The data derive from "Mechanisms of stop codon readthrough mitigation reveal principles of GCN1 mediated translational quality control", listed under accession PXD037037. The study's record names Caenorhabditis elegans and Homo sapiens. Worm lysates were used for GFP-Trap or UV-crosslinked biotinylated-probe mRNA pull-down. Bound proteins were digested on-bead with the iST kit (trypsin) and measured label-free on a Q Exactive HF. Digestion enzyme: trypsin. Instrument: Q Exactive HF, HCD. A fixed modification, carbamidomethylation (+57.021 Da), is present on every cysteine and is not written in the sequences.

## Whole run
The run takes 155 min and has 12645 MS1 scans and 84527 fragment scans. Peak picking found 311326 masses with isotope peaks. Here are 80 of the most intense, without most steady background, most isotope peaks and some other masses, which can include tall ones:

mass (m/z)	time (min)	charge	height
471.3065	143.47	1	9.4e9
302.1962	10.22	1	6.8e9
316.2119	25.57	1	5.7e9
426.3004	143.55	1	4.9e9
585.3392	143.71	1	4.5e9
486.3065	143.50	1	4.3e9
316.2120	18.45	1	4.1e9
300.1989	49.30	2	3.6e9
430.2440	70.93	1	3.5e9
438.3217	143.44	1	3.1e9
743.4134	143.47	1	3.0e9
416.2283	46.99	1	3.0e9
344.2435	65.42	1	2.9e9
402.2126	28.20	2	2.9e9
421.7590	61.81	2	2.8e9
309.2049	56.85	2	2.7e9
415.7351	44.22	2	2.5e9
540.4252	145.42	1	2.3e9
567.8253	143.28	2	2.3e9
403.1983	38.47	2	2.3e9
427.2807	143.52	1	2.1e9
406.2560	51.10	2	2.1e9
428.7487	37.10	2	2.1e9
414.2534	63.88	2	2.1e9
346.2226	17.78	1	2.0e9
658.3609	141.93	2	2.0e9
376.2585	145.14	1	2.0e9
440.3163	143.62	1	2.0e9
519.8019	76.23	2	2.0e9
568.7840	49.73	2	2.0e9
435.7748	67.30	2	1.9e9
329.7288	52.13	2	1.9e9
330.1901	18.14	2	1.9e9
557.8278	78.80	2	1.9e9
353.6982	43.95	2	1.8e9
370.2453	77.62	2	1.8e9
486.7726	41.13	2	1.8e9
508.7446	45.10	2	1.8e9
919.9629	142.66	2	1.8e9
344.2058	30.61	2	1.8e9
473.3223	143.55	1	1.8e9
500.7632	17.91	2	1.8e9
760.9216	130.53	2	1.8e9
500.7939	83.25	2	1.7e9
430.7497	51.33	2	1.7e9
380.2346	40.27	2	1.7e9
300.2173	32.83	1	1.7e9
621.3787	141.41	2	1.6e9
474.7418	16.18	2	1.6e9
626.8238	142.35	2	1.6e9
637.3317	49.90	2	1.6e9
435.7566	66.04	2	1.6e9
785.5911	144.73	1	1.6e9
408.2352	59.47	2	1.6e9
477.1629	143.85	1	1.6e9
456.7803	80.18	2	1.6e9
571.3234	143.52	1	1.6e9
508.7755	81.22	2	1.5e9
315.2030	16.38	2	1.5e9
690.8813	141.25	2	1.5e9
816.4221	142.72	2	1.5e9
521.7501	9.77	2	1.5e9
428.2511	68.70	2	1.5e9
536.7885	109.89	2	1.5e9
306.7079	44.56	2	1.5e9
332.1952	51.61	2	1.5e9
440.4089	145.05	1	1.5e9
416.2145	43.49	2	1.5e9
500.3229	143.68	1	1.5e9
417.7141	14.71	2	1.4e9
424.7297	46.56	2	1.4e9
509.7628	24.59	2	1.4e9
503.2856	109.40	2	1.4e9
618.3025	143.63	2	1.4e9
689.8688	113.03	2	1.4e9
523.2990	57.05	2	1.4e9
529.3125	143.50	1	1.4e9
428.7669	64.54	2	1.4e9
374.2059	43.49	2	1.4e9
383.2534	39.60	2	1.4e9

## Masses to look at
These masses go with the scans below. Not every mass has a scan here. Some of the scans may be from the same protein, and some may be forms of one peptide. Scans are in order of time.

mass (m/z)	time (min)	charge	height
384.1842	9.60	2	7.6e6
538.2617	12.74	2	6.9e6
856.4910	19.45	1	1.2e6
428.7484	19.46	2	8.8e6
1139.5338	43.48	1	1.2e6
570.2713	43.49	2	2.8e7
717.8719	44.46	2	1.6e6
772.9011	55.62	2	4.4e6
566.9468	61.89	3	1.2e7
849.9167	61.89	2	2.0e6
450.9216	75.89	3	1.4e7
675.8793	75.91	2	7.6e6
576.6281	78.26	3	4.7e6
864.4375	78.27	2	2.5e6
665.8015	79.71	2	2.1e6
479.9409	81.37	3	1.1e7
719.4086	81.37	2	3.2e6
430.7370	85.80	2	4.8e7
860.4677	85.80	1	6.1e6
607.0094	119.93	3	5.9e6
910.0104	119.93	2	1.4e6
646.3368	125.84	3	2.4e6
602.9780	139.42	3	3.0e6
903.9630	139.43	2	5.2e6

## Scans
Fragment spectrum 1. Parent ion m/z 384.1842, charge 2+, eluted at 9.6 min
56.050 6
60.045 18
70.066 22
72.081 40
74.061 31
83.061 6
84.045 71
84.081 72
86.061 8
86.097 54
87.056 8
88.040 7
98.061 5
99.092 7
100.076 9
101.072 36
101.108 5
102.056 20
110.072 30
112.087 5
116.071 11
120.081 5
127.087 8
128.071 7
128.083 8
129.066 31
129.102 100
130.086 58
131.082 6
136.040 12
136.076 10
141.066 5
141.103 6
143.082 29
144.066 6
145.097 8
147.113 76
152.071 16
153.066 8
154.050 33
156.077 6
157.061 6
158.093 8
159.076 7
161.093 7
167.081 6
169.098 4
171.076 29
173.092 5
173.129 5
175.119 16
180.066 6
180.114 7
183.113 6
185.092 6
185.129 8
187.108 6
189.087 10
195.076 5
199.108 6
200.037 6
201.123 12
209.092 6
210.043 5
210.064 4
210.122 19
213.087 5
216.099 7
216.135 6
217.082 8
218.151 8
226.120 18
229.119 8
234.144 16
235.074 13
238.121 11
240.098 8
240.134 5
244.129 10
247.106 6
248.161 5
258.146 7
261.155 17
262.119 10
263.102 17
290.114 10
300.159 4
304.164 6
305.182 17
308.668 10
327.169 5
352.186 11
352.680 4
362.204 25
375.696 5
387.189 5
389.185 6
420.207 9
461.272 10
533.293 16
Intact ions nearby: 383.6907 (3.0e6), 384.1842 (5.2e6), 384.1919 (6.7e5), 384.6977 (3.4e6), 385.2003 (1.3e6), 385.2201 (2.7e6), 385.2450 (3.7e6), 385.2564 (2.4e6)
Peak annotations: 60.05 -> a1, 84.08 -> Imm-K-NH3, 86.10 -> Imm-L/I, 88.04 -> Imm-D, 101.11 -> Imm-K, 129.10 -> y1-H2O, 130.09 -> y1-NH3, 147.11 -> y1, 171.08 -> b2-CH4SO, 216.14 -> y2-H2O, 234.14 -> y2, 235.07 -> b2, 258.15 -> y5-H2O^2, 305.18 -> y3, 352.19 -> precursor-CH4SO^2, 387.19 -> int. LDAS, 420.21 -> y4, 533.29 -> y5
Putative peptide: SM[+15.9949]LDASK (almost certain, 98%)

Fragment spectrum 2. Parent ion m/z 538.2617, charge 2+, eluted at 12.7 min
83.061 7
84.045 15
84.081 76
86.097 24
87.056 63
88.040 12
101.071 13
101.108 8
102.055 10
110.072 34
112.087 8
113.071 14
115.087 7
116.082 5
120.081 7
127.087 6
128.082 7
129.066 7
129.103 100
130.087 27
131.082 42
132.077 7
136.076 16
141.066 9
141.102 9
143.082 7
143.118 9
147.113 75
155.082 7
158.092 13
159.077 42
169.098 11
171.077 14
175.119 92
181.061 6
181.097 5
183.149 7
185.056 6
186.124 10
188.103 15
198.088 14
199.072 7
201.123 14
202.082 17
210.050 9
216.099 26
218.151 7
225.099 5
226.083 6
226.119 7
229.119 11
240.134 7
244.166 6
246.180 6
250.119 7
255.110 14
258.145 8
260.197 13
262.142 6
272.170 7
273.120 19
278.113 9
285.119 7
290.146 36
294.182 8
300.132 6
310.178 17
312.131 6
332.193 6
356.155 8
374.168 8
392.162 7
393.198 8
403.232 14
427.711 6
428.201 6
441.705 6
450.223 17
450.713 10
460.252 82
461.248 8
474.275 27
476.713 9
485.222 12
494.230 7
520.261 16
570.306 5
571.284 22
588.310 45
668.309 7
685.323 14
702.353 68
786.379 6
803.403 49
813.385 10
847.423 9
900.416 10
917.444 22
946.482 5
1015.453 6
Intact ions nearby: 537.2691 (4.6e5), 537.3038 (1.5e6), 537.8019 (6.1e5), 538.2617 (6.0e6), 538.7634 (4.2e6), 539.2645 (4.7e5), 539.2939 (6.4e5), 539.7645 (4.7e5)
Peak annotations: 84.05 -> Imm-Q-NH3, 86.10 -> Imm-L/I, 87.06 -> Imm-N, 88.04 -> Imm-D, 101.07 -> Imm-Q, 112.09 -> Imm-R-NH3, 131.08 -> a2, 141.07 -> b2-H2O, 158.09 -> y1-NH3, 159.08 -> b2, 175.12 -> y1, 188.10 -> int. NT-CO, 198.09 -> int. NT-H2O, 201.12 -> int. LD-CO, 202.08 -> int. SN, 216.10 -> int. NT, 229.12 -> int. LD, 255.11 -> b3-H2O, 273.12 -> b3, 290.15 -> y2, 300.13 -> int. NQG, 356.16 -> b4-H2O, 374.17 -> b4, 393.20 -> y7-H2O^2, 403.23 -> y3, 450.22 -> y8-H2O^2, 450.71 -> y8-NH3^2, 460.25 -> y4, 494.23 -> y9-NH3^2, 570.31 -> y5-H2O, 571.28 -> y5-NH3, 588.31 -> y5, 685.32 -> y6-NH3, 702.35 -> y6, 786.38 -> b8, 803.40 -> y7, 900.42 -> y8-NH3, 917.44 -> y8
Putative peptide: ASNTNQGLDR (almost certain, 99%)

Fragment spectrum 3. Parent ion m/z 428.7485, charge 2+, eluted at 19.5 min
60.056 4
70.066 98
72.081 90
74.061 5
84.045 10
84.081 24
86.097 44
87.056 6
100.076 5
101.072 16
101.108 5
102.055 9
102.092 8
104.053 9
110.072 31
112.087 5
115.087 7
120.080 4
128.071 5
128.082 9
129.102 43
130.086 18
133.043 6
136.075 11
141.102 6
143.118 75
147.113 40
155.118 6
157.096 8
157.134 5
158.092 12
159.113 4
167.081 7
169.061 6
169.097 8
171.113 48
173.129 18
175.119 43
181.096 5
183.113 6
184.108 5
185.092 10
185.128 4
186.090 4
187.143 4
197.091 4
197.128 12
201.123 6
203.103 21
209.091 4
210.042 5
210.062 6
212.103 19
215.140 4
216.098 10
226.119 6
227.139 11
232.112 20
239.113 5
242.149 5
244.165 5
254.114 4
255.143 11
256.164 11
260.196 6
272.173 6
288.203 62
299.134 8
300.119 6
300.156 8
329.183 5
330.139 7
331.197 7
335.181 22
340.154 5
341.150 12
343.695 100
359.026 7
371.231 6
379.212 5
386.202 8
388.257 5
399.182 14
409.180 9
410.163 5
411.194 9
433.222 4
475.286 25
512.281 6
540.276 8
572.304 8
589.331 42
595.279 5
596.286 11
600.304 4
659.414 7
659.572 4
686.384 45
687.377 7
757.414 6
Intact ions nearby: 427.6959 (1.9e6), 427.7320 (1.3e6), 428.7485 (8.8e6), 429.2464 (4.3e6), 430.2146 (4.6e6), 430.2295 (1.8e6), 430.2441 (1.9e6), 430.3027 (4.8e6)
Peak annotations: 70.07 -> Imm-P, 72.08 -> Imm-V, 84.05 -> Imm-Q-NH3, 84.08 -> Imm-K-NH3, 86.10 -> Imm-L/I, 87.06 -> Imm-N, 101.07 -> Imm-Q, 101.11 -> Imm-K, 129.10 -> y1-H2O, 130.09 -> y1-NH3, 141.10 -> int. AP-CO, 143.12 -> a2, 147.11 -> y1, 169.10 -> int. AP, 171.11 -> b2, 184.11 -> int. PN-CO, 212.10 -> int. PN, 216.10 -> int. SQ, 242.15 -> int. QL, 260.20 -> y2, 299.13 -> int. PNS, 329.18 -> int. SQL, 330.14 -> int. NSQ, 335.18 -> y6-NH3^2, 343.70 -> y6^2, 371.23 -> y3-NH3, 379.21 -> y7^2, 388.26 -> y3, 475.29 -> y4, 540.28 -> int. PNSQL, 572.30 -> y5-NH3, 589.33 -> y5, 686.38 -> y6, 757.41 -> y7
Putative peptide: VAPNSQLK (almost certain, 99%)

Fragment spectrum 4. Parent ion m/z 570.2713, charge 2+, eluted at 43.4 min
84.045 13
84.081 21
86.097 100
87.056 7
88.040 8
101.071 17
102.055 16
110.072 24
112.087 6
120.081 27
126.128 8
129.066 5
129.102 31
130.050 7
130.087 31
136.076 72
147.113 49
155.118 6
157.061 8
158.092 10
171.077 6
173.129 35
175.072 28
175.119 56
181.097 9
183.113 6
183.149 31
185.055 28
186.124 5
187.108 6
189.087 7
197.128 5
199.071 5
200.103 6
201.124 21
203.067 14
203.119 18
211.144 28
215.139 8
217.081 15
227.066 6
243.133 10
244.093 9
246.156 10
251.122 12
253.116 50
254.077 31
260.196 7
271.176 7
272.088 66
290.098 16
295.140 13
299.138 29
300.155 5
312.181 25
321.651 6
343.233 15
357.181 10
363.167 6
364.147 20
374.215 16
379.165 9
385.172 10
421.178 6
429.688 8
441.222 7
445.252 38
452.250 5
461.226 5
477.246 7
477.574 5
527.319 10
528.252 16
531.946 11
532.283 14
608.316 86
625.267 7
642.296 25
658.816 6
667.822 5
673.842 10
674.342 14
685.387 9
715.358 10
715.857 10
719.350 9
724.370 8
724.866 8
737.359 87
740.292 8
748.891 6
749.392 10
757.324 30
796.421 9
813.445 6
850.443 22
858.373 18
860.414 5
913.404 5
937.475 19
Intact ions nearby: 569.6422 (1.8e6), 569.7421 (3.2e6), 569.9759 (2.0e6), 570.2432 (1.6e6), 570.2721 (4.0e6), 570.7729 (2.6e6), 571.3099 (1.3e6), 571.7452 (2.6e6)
Peak annotations: 84.05 -> Imm-E-H2O, 86.10 -> Imm-L/I, 88.04 -> a1, 101.07 -> Imm-Q, 102.06 -> Imm-E, 112.09 -> Imm-R-NH3, 136.08 -> Imm-Y, 158.09 -> y1-NH3, 175.07 -> a2, 175.12 -> y1, 185.06 -> b2-H2O, 203.07 -> b2, 246.16 -> y2, 272.09 -> b3-H2O, 290.10 -> b3, 363.17 -> int. YAQ, 374.22 -> y3, 385.17 -> b4-H2O, 445.25 -> y4, 608.32 -> y5, 719.35 -> y6-H2O, 737.36 -> y6, 850.44 -> y7, 937.48 -> y8
Putative peptide: DSSLEYAQAR (almost certain, 99%)

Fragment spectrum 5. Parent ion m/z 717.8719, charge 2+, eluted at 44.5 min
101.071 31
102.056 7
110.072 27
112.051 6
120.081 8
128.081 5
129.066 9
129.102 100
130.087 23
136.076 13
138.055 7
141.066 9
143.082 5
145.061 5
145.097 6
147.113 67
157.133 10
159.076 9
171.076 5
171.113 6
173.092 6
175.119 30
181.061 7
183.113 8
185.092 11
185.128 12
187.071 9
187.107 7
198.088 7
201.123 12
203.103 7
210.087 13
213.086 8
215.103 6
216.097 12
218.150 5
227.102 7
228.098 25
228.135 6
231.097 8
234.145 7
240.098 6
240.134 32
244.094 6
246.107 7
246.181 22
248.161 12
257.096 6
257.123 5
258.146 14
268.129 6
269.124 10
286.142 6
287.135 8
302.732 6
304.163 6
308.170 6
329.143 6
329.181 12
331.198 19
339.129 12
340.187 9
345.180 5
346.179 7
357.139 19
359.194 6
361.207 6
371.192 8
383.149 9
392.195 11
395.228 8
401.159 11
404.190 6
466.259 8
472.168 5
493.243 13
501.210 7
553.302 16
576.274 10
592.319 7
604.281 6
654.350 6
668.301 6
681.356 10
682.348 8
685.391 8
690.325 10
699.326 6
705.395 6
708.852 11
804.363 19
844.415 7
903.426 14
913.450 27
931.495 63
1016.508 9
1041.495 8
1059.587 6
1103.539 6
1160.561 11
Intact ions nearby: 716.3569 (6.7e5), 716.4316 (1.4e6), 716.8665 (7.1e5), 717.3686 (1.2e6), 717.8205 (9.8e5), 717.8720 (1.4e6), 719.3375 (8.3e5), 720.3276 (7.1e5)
Peak annotations: 102.06 -> Imm-E, 129.10 -> y1-H2O, 130.09 -> y1-NH3, 145.06 -> b2, 147.11 -> y1, 198.09 -> int. TGG-H2O, 216.10 -> int. TGG, 228.10 -> b3-H2O, 240.13 -> int. VTG-H2O, 246.11 -> b3, 258.15 -> int. VTG, 340.19 -> int. PEI, 357.14 -> b4-H2O, 359.19 -> int. TEK, 392.20 -> y4, 493.24 -> y5, 592.32 -> y6, 705.40 -> y7, 708.85 -> precursor-NH3^2, 931.50 -> y9, 1059.59 -> y10
Putative peptide: GSTEKPEIVTGGMK via the M+1 peak (almost certain, 99%)

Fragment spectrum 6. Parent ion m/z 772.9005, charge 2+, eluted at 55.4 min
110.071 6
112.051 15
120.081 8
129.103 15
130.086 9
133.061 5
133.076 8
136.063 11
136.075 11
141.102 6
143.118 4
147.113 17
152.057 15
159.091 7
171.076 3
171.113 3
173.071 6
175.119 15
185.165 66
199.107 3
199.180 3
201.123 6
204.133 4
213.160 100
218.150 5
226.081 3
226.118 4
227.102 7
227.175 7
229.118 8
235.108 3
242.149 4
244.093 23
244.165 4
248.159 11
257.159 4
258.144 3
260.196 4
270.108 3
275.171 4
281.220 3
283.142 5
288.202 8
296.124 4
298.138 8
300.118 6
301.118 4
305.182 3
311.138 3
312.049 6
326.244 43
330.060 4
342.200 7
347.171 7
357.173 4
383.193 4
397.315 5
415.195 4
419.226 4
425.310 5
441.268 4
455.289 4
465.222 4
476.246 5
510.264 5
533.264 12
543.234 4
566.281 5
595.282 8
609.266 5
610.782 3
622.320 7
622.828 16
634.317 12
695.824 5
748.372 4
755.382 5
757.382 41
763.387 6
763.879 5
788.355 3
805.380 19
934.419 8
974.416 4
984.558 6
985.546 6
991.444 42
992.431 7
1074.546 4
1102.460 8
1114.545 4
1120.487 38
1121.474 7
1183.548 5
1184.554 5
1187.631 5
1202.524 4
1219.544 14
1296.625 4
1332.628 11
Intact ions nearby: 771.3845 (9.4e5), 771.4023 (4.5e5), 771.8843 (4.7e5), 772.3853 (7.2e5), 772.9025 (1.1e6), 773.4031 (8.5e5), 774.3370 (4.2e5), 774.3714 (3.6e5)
Peak annotations: 129.10 -> y1-H2O, 130.09 -> y1-NH3, 147.11 -> y1, 185.17 -> a2, 199.18 -> int. IL-CO, 201.12 -> y2-NH3, 213.16 -> b2, 218.15 -> y2, 226.08 -> int. GEG-H2O, 227.18 -> int. IL, 229.12 -> int. VE, 244.09 -> int. GEG, 305.18 -> y3, 326.24 -> b3, 342.20 -> int. LVE, 397.32 -> a4, 419.23 -> y4, 425.31 -> b4, 455.29 -> int. ILVE, 476.25 -> y5, 533.26 -> y6, 634.32 -> y7, 788.36 -> y9-NH3, 805.38 -> y9, 934.42 -> y10, 974.42 -> y11-NH3, 991.44 -> y11, 1120.49 -> y12, 1202.52 -> y13-NH3, 1219.54 -> y13, 1332.63 -> y14
Putative peptide: VILVEGEGNTGGNSAK (almost certain, 99%)

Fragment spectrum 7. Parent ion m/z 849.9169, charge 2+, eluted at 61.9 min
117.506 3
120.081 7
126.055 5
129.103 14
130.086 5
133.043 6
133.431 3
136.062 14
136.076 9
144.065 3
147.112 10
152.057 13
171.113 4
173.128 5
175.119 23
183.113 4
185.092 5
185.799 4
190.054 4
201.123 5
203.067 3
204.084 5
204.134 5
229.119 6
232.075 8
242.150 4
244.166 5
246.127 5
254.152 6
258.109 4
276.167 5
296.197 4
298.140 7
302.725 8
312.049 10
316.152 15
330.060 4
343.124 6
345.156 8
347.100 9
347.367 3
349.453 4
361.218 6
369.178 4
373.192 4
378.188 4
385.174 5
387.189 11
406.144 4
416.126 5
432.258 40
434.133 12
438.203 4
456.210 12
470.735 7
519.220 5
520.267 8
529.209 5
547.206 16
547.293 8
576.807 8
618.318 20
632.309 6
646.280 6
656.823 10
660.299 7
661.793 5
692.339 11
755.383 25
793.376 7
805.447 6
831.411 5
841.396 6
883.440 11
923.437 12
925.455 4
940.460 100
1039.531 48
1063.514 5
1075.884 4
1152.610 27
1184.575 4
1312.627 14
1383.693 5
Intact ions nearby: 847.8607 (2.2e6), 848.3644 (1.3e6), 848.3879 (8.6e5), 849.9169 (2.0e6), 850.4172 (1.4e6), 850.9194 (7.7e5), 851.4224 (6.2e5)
Peak annotations: 133.04 -> Imm-C(cam), 173.13 -> a2, 175.12 -> y1, 183.11 -> b2-H2O, 201.12 -> b2, 203.07 -> int. SD, 232.08 -> int. AC, 258.11 -> int. ADA, 298.14 -> b3-H2O, 316.15 -> b3, 347.10 -> int. DAC, 361.22 -> y3, 369.18 -> b4-H2O, 373.19 -> int. CLV, 387.19 -> b4, 432.26 -> y4, 434.13 -> int. SDAC, 470.74 -> y9^2, 520.27 -> y10^2, 529.21 -> b5-H2O, 547.29 -> y5, 576.81 -> y11^2, 618.32 -> y6, 632.31 -> a6, 656.82 -> y12^2, 660.30 -> b6, 692.34 -> y13^2, 755.38 -> y7, 793.38 -> y15^2, 841.40 -> precursor-NH3^2, 883.44 -> y8, 923.44 -> y9-NH3, 940.46 -> y9, 1039.53 -> y10, 1063.51 -> b10-H2O, 1152.61 -> y11, 1312.63 -> y12, 1383.69 -> y13
Putative peptide: ISDACLVGQHADASVR (almost certain, 99%)

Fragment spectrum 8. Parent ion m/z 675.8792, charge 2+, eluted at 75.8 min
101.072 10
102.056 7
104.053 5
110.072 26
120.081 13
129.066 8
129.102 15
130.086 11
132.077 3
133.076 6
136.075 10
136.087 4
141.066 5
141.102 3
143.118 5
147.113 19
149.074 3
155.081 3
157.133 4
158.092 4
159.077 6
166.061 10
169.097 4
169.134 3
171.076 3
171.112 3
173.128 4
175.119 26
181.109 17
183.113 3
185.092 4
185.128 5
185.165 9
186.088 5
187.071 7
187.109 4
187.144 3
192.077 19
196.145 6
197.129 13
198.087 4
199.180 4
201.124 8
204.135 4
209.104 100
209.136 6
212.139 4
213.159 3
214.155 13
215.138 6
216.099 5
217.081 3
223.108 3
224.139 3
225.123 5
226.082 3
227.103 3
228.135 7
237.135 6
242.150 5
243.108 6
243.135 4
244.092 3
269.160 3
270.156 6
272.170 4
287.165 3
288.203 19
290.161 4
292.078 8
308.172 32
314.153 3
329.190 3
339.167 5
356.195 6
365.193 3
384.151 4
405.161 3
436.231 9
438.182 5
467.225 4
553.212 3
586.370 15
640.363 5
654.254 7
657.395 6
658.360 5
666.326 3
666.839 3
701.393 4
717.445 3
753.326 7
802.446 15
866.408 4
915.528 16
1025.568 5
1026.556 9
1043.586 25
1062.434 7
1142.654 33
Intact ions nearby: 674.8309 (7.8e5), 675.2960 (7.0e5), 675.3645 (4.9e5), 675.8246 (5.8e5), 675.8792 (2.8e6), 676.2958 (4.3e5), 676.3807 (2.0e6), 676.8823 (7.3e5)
Peak annotations: 101.07 -> Imm-Q, 110.07 -> Imm-H, 157.13 -> int. AL-CO, 158.09 -> y1-NH3, 175.12 -> y1, 181.11 -> a2, 185.13 -> int. AL, 186.09 -> int. NA, 187.14 -> int. IT-CO, 197.13 -> int. IT-H2O, 209.10 -> b2, 214.16 -> int. QI-CO, 215.14 -> int. IT, 217.08 -> int. TD, 228.14 -> int. VQ, 237.14 -> int. HV, 242.15 -> int. QI, 288.20 -> y2, 290.16 -> b3-H2O, 308.17 -> b3, 365.19 -> int. HVQ, 436.23 -> b4, 467.23 -> b9-NH3^2, 586.37 -> y5, 640.36 -> y11^2, 701.39 -> y6, 802.45 -> y7, 915.53 -> y8, 1025.57 -> y9-H2O, 1026.56 -> y9-NH3, 1043.59 -> y9, 1142.65 -> y10
Putative peptide: AHVQITDNALLR (almost certain, 99%)

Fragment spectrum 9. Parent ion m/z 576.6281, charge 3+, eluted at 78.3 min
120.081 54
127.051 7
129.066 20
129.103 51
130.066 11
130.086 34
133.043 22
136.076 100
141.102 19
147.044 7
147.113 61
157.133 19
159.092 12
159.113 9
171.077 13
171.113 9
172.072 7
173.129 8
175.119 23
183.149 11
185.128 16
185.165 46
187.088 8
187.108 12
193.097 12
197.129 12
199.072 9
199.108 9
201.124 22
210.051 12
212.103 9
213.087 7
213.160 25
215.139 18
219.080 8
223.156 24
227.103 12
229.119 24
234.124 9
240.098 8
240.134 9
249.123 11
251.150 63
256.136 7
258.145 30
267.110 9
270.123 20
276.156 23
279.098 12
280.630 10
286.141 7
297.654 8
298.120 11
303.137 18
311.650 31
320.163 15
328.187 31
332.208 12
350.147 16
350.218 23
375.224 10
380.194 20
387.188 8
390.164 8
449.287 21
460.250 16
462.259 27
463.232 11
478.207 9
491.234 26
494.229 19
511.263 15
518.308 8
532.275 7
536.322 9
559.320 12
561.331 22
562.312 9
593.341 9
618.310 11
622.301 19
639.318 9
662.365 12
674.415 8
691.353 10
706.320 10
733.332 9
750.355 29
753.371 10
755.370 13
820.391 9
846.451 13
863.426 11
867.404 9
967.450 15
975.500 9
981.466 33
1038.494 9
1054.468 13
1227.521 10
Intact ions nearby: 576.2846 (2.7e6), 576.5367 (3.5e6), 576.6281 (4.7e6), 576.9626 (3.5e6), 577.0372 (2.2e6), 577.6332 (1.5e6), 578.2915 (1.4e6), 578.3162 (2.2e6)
Peak annotations: 129.10 -> y1-H2O, 130.07 -> y2-NH3^2, 130.09 -> y1-NH3, 133.04 -> Imm-C(cam), 147.11 -> y1, 223.16 -> a2, 251.15 -> b2, 258.15 -> y2-H2O, 276.16 -> y2, 286.14 -> int. GDI, 328.19 -> int. DIV, 332.21 -> b3-H2O, 350.22 -> b3, 375.22 -> y3, 449.29 -> b4, 462.26 -> y4, 518.31 -> b5-H2O, 536.32 -> b5, 561.33 -> y5, 593.34 -> b6, 674.42 -> y6, 753.37 -> b7, 846.45 -> y8, 975.50 -> y9, 1054.47 -> b10
Putative peptide: HIVVSGCEGDIVSVEK (almost certain, 99%)
Likely co-fragmented peptide: LHENQQIVIDMPEHNVEEK, charge 4, m/z 576.29; its peaks: 380.19 -> b3, 618.31 -> y5, 750.36 -> b6, 755.37 -> y6, 981.47 -> y8

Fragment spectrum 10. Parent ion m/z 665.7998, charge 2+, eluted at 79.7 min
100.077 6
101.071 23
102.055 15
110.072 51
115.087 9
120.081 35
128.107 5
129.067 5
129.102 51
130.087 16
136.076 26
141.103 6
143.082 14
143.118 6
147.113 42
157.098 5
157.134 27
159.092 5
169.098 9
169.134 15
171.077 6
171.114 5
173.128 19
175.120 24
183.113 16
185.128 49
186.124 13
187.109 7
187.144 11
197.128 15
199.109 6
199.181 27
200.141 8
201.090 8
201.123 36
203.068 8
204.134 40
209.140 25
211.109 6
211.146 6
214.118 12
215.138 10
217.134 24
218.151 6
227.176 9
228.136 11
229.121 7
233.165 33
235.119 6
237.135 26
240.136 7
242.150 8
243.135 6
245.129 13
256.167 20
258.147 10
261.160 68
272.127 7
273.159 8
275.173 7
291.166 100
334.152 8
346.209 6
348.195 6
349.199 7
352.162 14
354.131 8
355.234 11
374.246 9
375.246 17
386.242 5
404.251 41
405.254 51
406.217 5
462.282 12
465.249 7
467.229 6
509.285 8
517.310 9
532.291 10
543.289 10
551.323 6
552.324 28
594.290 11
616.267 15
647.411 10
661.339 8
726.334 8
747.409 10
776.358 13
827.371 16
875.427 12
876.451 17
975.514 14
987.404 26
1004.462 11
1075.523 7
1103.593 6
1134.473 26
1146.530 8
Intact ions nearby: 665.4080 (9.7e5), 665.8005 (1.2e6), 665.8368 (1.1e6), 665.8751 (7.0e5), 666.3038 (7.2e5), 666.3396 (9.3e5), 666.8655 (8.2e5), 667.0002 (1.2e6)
Peak annotations: 101.07 -> Imm-Q, 102.06 -> Imm-E, 120.08 -> Imm-F, 136.08 -> Imm-Y, 169.13 -> a2, 175.12 -> y1, 197.13 -> b2, 467.23 -> y3, 616.27 -> y9^2, 726.33 -> y5, 827.37 -> y6, 987.40 -> y7, 1134.47 -> y8
Putative peptide: VPFCTMQYER (highly likely, 90%)
Likely co-fragmented peptide: LAAAEVDEWQAK, charge 2, m/z 665.84; its peaks: 147.11 -> y1, 185.13 -> b2, 218.15 -> y2, 256.17 -> b3, 346.21 -> y3, 532.29 -> y4, 776.36 -> y6, 875.43 -> y7

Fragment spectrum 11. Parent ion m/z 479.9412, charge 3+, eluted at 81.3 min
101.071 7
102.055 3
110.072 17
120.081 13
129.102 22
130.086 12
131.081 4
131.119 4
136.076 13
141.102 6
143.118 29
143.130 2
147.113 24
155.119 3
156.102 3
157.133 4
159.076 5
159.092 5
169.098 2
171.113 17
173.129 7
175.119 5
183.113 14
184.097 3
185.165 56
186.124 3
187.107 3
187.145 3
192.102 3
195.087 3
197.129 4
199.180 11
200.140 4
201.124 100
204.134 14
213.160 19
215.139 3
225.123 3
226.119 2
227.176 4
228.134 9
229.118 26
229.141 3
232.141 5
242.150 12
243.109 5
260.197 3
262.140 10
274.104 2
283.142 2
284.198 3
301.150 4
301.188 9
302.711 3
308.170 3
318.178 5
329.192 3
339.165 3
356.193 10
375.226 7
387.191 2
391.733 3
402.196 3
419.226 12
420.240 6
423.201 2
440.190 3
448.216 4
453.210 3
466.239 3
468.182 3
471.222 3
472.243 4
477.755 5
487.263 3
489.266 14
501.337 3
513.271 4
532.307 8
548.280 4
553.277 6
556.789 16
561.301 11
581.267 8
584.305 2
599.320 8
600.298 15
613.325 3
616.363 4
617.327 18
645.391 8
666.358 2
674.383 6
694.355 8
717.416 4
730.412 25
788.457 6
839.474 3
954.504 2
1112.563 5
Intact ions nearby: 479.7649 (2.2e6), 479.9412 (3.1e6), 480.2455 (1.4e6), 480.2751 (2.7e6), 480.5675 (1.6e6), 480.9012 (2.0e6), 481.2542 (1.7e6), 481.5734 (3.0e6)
Peak annotations: 110.07 -> Imm-H, 129.10 -> y1-H2O, 130.09 -> y1-NH3, 147.11 -> y1, 185.17 -> a2, 186.12 -> y2-H2O, 187.11 -> y2-NH3, 204.13 -> y2, 213.16 -> b2, 274.10 -> int. SAD, 301.15 -> y3-NH3, 308.17 -> int. GHL, 318.18 -> y3, 391.73 -> y7^2, 402.20 -> y4-NH3, 419.23 -> y4, 420.24 -> y8^2, 423.20 -> int. DGHL, 477.76 -> y9^2, 513.27 -> y10^2, 532.31 -> y5, 548.28 -> y11-NH3^2, 556.79 -> y11^2, 613.33 -> y12^2, 645.39 -> y6, 839.47 -> y8, 954.50 -> y9, 1112.56 -> y11
Putative peptide: IVISADGHLITNGK (almost certain, 99%)

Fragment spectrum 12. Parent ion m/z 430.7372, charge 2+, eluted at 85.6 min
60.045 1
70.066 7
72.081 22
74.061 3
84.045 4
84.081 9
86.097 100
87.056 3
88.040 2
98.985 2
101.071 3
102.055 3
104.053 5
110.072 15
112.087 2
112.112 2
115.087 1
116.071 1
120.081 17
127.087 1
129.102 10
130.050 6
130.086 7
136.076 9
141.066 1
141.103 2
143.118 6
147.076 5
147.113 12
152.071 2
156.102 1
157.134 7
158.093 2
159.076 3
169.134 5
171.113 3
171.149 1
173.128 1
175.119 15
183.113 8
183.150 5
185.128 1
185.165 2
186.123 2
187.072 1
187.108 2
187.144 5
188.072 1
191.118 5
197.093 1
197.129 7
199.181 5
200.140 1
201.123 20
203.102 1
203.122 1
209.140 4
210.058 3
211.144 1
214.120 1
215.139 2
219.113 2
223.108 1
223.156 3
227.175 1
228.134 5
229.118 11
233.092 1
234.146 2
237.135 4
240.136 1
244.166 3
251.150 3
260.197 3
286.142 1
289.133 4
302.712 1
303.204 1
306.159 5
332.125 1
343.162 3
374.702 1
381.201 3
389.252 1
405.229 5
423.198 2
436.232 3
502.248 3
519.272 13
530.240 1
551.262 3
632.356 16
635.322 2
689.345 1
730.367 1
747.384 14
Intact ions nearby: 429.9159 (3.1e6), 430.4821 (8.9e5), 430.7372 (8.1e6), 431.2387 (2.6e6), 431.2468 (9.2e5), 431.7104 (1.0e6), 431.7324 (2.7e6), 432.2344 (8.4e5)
Peak annotations: 72.08 -> Imm-V, 86.10 -> Imm-L/I, 87.06 -> Imm-N, 88.04 -> Imm-D, 104.05 -> Imm-M, 112.09 -> Imm-R-NH3, 158.09 -> y1-NH3, 175.12 -> y1, 186.12 -> int. NV-CO, 200.14 -> int. LN-CO, 201.12 -> a2, 214.12 -> int. NV, 228.13 -> int. LN, 229.12 -> b2, 289.13 -> y2-NH3, 306.16 -> y2, 343.16 -> int. DLN, 405.23 -> y3, 502.25 -> y4-NH3, 519.27 -> y4, 632.36 -> y5, 747.38 -> y6
Putative peptide: LDLNVMR (almost certain, 99%)

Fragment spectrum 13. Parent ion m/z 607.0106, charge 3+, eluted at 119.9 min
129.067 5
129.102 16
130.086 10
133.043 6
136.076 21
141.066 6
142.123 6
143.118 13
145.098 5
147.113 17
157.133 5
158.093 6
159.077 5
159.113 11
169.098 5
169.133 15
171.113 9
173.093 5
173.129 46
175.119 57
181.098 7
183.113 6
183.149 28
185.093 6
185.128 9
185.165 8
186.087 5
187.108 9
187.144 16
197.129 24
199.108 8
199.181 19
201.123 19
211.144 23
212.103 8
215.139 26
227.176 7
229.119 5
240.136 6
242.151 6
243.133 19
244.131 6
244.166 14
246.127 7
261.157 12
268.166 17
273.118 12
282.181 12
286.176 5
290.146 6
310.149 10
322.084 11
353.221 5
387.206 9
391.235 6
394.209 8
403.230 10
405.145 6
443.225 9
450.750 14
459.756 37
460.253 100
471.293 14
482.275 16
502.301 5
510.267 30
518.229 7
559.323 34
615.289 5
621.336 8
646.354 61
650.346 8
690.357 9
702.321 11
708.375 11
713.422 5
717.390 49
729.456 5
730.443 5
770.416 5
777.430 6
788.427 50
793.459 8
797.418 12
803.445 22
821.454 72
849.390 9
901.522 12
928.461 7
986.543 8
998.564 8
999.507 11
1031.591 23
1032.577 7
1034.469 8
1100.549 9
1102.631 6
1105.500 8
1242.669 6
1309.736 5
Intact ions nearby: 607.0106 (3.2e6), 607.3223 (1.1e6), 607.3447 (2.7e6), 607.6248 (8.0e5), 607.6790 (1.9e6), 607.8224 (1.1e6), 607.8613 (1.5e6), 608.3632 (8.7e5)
Peak annotations: 141.07 -> int. AS-H2O, 143.12 -> int. GI-CO, 145.10 -> int. TA-CO, 157.13 -> int. LA-CO, 158.09 -> y1-NH3, 159.08 -> int. AS, 159.11 -> int. SV-CO, 169.10 -> int. SV-H2O, 171.11 -> int. GI, 173.09 -> int. TA, 173.13 -> a2, 175.12 -> y1, 181.10 -> int. PT-H2O, 183.11 -> b2-H2O, 183.15 -> int. LP-CO, 185.13 -> int. LA, 187.11 -> int. SV, 199.11 -> int. PT, 201.12 -> b2, 211.14 -> int. LP, 229.12 -> int. ID, 244.13 -> int. SVG, 273.12 -> y2-NH3, 282.18 -> int. PLA, 290.15 -> y2, 310.15 -> int. TAH, 353.22 -> int. PLAA, 403.23 -> y3, 443.23 -> y4-NH3, 450.75 -> b9-H2O^2, 459.76 -> b9^2, 460.25 -> y4, 482.28 -> a5, 510.27 -> b5, 559.32 -> y5, 646.35 -> y6, 690.36 -> b7-H2O, 708.38 -> b7, 717.39 -> y7, 770.42 -> y8-H2O, 788.43 -> y8, 793.46 -> a8, 803.45 -> b8-H2O, 821.45 -> b8, 998.56 -> y10, 1031.59 -> b10, 1102.63 -> b11
Putative peptide: SITAHPTLPLAASVGIDR (almost certain, 99%)
Likely co-fragmented peptide: ITAMFSATFPK, charge 2, m/z 607.32; its peaks: 147.11 -> y1, 215.14 -> b2, 244.17 -> y2, 286.18 -> b3, 391.24 -> y3, 797.42 -> y7, 928.46 -> y8, 1100.55 -> y10

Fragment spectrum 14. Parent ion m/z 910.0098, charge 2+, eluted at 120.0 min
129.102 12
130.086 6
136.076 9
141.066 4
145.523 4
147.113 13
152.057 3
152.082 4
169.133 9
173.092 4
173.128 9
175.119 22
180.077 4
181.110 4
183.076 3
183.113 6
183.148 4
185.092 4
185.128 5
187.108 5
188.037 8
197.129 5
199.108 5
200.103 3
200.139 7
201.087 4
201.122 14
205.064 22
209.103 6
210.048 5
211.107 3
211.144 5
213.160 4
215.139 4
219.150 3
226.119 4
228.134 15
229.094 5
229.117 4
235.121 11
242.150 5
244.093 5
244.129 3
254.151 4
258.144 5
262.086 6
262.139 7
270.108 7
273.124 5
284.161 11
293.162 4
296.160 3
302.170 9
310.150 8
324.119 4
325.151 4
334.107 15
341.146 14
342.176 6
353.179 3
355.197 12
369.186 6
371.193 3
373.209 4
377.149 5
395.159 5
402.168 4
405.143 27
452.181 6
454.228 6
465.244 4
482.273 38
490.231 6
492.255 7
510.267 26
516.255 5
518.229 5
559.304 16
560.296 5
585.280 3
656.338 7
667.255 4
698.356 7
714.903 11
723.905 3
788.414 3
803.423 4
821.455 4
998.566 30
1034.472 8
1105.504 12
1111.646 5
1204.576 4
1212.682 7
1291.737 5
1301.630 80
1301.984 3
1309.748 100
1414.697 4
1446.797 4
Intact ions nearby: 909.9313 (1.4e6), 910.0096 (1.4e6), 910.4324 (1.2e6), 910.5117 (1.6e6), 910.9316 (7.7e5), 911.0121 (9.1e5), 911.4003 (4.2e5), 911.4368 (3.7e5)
Same neutral mass as scan 13, in a different charge state and at about the same time. Shared peaks include scan 13's b2, b5, b8, y1 and y10.
Peak annotations: 173.13 -> a2, 175.12 -> y1, 183.11 -> b2-H2O, 201.12 -> b2, 226.12 -> int. SVG-H2O, 244.13 -> int. SVG, 258.14 -> int. ASV, 284.16 -> b3-H2O, 302.17 -> b3, 310.15 -> int. TAH, 355.20 -> b4-H2O, 373.21 -> b4, 482.27 -> a5, 492.26 -> b5-H2O, 510.27 -> b5, 714.90 -> y14-H2O^2, 723.91 -> y14^2, 821.46 -> b8, 998.57 -> y10, 1111.65 -> y11, 1212.68 -> y12, 1291.74 -> y13-H2O, 1309.75 -> y13, 1446.80 -> y14
Putative peptide: SITAHPTLPLAASVGIDR (almost certain, 99%)
Likely co-fragmented peptide: GM[+15.9949]EAIPVAGGAFSNYYR, charge 2, m/z 909.93; its peaks: 205.06 -> b2, 334.11 -> b3, 405.14 -> b4, 518.23 -> b5, 1034.47 -> y9, 1105.50 -> y10, 1204.58 -> y11, 1301.63 -> y12

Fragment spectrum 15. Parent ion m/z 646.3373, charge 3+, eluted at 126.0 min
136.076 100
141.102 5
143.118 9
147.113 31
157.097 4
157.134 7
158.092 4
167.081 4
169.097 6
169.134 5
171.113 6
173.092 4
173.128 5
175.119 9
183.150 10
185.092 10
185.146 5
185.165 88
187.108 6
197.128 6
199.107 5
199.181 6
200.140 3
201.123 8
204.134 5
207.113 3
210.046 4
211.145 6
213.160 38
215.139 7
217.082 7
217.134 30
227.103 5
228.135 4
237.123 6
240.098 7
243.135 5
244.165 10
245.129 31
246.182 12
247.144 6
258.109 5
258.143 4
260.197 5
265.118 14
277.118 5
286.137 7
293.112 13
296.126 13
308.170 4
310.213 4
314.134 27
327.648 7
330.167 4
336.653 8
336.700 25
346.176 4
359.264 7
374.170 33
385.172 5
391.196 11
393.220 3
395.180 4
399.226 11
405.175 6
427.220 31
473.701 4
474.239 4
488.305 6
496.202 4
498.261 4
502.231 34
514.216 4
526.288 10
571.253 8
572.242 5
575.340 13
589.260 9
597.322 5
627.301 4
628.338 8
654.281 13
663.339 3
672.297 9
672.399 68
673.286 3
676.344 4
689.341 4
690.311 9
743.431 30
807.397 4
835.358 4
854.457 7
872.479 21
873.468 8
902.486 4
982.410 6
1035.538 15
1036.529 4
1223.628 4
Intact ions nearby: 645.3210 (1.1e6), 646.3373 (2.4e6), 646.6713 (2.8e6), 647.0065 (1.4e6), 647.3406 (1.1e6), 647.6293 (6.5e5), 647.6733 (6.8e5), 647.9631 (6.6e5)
Peak annotations: 136.08 -> Imm-Y, 141.10 -> int. AP-CO, 147.11 -> y1, 157.10 -> int. PS-CO, 167.08 -> int. PS-H2O, 169.10 -> int. AP, 169.13 -> int. VP-CO, 185.09 -> int. PS, 185.17 -> a2, 197.13 -> int. VP, 213.16 -> b2, 215.14 -> int. EI-CO, 217.08 -> int. SE, 217.13 -> int. PF-CO, 237.12 -> int. TY-CO, 240.10 -> int. EQ-H2O, 243.14 -> int. EI, 245.13 -> int. PF, 246.18 -> y2, 258.11 -> int. EQ, 265.12 -> int. TY, 277.12 -> int. FE, 293.11 -> int. YE, 296.13 -> int. PSE-H2O, 310.21 -> b3, 314.13 -> int. PSE, 330.17 -> int. SEI, 336.70 -> y6^2, 359.26 -> y3, 374.17 -> int. PFE, 385.17 -> int. EAPS, 405.18 -> int. FEQ, 427.22 -> int. PSEI, 488.31 -> y4, 502.23 -> int. PFEQ, 526.29 -> int. PSEIV, 575.34 -> y5, 589.26 -> int. PFEQS, 672.40 -> y6, 676.34 -> y12^2, 690.31 -> int. PFEQST, 743.43 -> y7, 854.46 -> y8-H2O, 872.48 -> y8, 1035.54 -> y9, 1223.63 -> y11
Putative peptide: IVPFEQSTYEAPSEIVK (almost certain, 99%)

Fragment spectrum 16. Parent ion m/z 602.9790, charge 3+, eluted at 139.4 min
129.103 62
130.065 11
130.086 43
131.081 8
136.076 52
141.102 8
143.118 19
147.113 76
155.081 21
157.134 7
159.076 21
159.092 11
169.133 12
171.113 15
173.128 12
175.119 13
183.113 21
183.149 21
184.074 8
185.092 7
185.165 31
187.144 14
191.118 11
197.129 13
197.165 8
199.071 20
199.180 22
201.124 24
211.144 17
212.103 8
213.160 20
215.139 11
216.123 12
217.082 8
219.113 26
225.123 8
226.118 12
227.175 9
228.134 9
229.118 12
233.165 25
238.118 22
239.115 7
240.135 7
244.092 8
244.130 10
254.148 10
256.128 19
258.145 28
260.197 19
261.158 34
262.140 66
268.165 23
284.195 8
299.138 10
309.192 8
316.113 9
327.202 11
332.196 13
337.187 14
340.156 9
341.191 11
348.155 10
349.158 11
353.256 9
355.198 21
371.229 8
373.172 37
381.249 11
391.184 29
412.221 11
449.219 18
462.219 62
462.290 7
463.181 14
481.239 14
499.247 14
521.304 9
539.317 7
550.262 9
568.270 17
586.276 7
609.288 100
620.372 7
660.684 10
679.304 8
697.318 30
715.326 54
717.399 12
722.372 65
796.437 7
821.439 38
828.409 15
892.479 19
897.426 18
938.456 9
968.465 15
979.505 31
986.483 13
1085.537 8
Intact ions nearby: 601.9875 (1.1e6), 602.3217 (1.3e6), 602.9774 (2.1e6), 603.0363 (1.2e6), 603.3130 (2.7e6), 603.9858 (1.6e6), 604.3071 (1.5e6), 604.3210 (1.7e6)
Peak annotations: 129.10 -> y1-H2O, 130.09 -> y1-NH3, 131.08 -> int. GT-CO, 143.12 -> int. AV-CO, 147.11 -> y1, 155.08 -> b2, 159.08 -> int. GT, 171.11 -> int. AV, 173.13 -> int. TV-CO, 183.11 -> int. TV-H2O, 185.17 -> int. VI-CO, 191.12 -> int. FA-CO, 199.07 -> int. SE-H2O, 201.12 -> int. TV, 213.16 -> int. VI, 217.08 -> int. SE, 219.11 -> int. FA, 228.13 -> a3, 233.17 -> int. IF-CO, 238.12 -> b3-H2O, 240.14 -> int. GTV-H2O, 244.13 -> y2-H2O, 256.13 -> b3, 258.15 -> int. GTV, 261.16 -> int. IF, 262.14 -> y2, 284.20 -> int. AVI, 316.11 -> int. AED, 327.20 -> a4, 332.20 -> int. IFA, 337.19 -> b4-H2O, 348.16 -> int. FAE, 355.20 -> b4, 371.23 -> int. LSAV, 373.17 -> y3-H2O, 391.18 -> y3, 412.22 -> b5, 462.22 -> y4, 463.18 -> int. FAED, 481.24 -> b6-H2O, 499.25 -> b6, 568.27 -> b7-H2O, 586.28 -> b7, 609.29 -> y5, 697.32 -> b8-H2O, 715.33 -> b8, 722.37 -> y6, 821.44 -> y7, 828.41 -> b9, 892.48 -> y8, 897.43 -> b10-H2O, 968.47 -> b11-H2O, 979.51 -> y9, 986.48 -> b11, 1085.54 -> b12
Putative peptide: PGTVGSSELSAVIFAEDK (almost certain, 99%)

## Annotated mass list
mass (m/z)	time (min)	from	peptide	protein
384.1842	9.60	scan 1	SM[+15.9949]LDASK	cpt-1
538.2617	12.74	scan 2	ASNTNQGLDR	DUF148 domain-containing protein (Q65XX4)
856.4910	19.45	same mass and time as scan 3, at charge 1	VAPNSQLK	npp-12
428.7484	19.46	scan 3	VAPNSQLK	npp-12
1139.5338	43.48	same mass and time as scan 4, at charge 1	DSSLEYAQAR	syx-5
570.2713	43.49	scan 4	DSSLEYAQAR	syx-5
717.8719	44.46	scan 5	GSTEKPEIVTGGMK via the M+1 peak	WD repeat-containing protein 74 (O45757)
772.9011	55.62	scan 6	VILVEGEGNTGGNSAK	fumarate reductase (NADH) (Q09567)
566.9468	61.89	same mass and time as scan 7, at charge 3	ISDACLVGQHADASVR	npp-12
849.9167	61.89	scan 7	ISDACLVGQHADASVR	npp-12
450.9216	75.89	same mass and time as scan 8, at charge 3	AHVQITDNALLR	npp-12
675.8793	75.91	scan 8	AHVQITDNALLR	npp-12
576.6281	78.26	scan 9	HIVVSGCEGDIVSVEK	npp-12
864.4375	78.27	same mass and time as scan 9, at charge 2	HIVVSGCEGDIVSVEK	npp-12
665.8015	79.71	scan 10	VPFCTMQYER	cpt-1
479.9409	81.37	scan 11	IVISADGHLITNGK	npp-12
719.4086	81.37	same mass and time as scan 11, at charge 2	IVISADGHLITNGK	npp-12
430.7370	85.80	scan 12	LDLNVMR	DUF148 domain-containing protein (Q65XX4)
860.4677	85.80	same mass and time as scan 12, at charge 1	LDLNVMR	DUF148 domain-containing protein (Q65XX4)
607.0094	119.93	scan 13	SITAHPTLPLAASVGIDR	WD repeat-containing protein 74 (O45757)
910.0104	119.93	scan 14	SITAHPTLPLAASVGIDR	WD repeat-containing protein 74 (O45757)
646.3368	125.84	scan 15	IVPFEQSTYEAPSEIVK	npp-12
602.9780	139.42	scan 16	PGTVGSSELSAVIFAEDK	npp-12
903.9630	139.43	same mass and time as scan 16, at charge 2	PGTVGSSELSAVIFAEDK	npp-12

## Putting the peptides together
- Scans 1 and 10: 2 peptides of carnitine O-palmitoyltransferase (cpt-1, Q9U2F2). These scans cover residues 303-312 and 618-624 of its 779 residues.
- Scans 2 and 12: 2 peptides of DUF148 domain-containing protein (CELE_Y47G6A.15, Q65XX4). These scans cover residues 112-118 and 224-233 of its 278 residues.
- Scans 3, 7, 8, 9, 11, 15 and 16: 7 peptides of BIG2 domain-containing protein (npp-12, P91495). These scans cover residues 84-101, 174-190, 564-575, 887-902, 1218-1225, 1245-1258 and 1648-1663 of its 1847 residues.
- Scans 5, 13 and 14: 2 peptides of WD repeat-containing protein 74 (CELE_T06E6.1, O45757). These scans cover residues 126-139 and 260-277 of its 431 residues.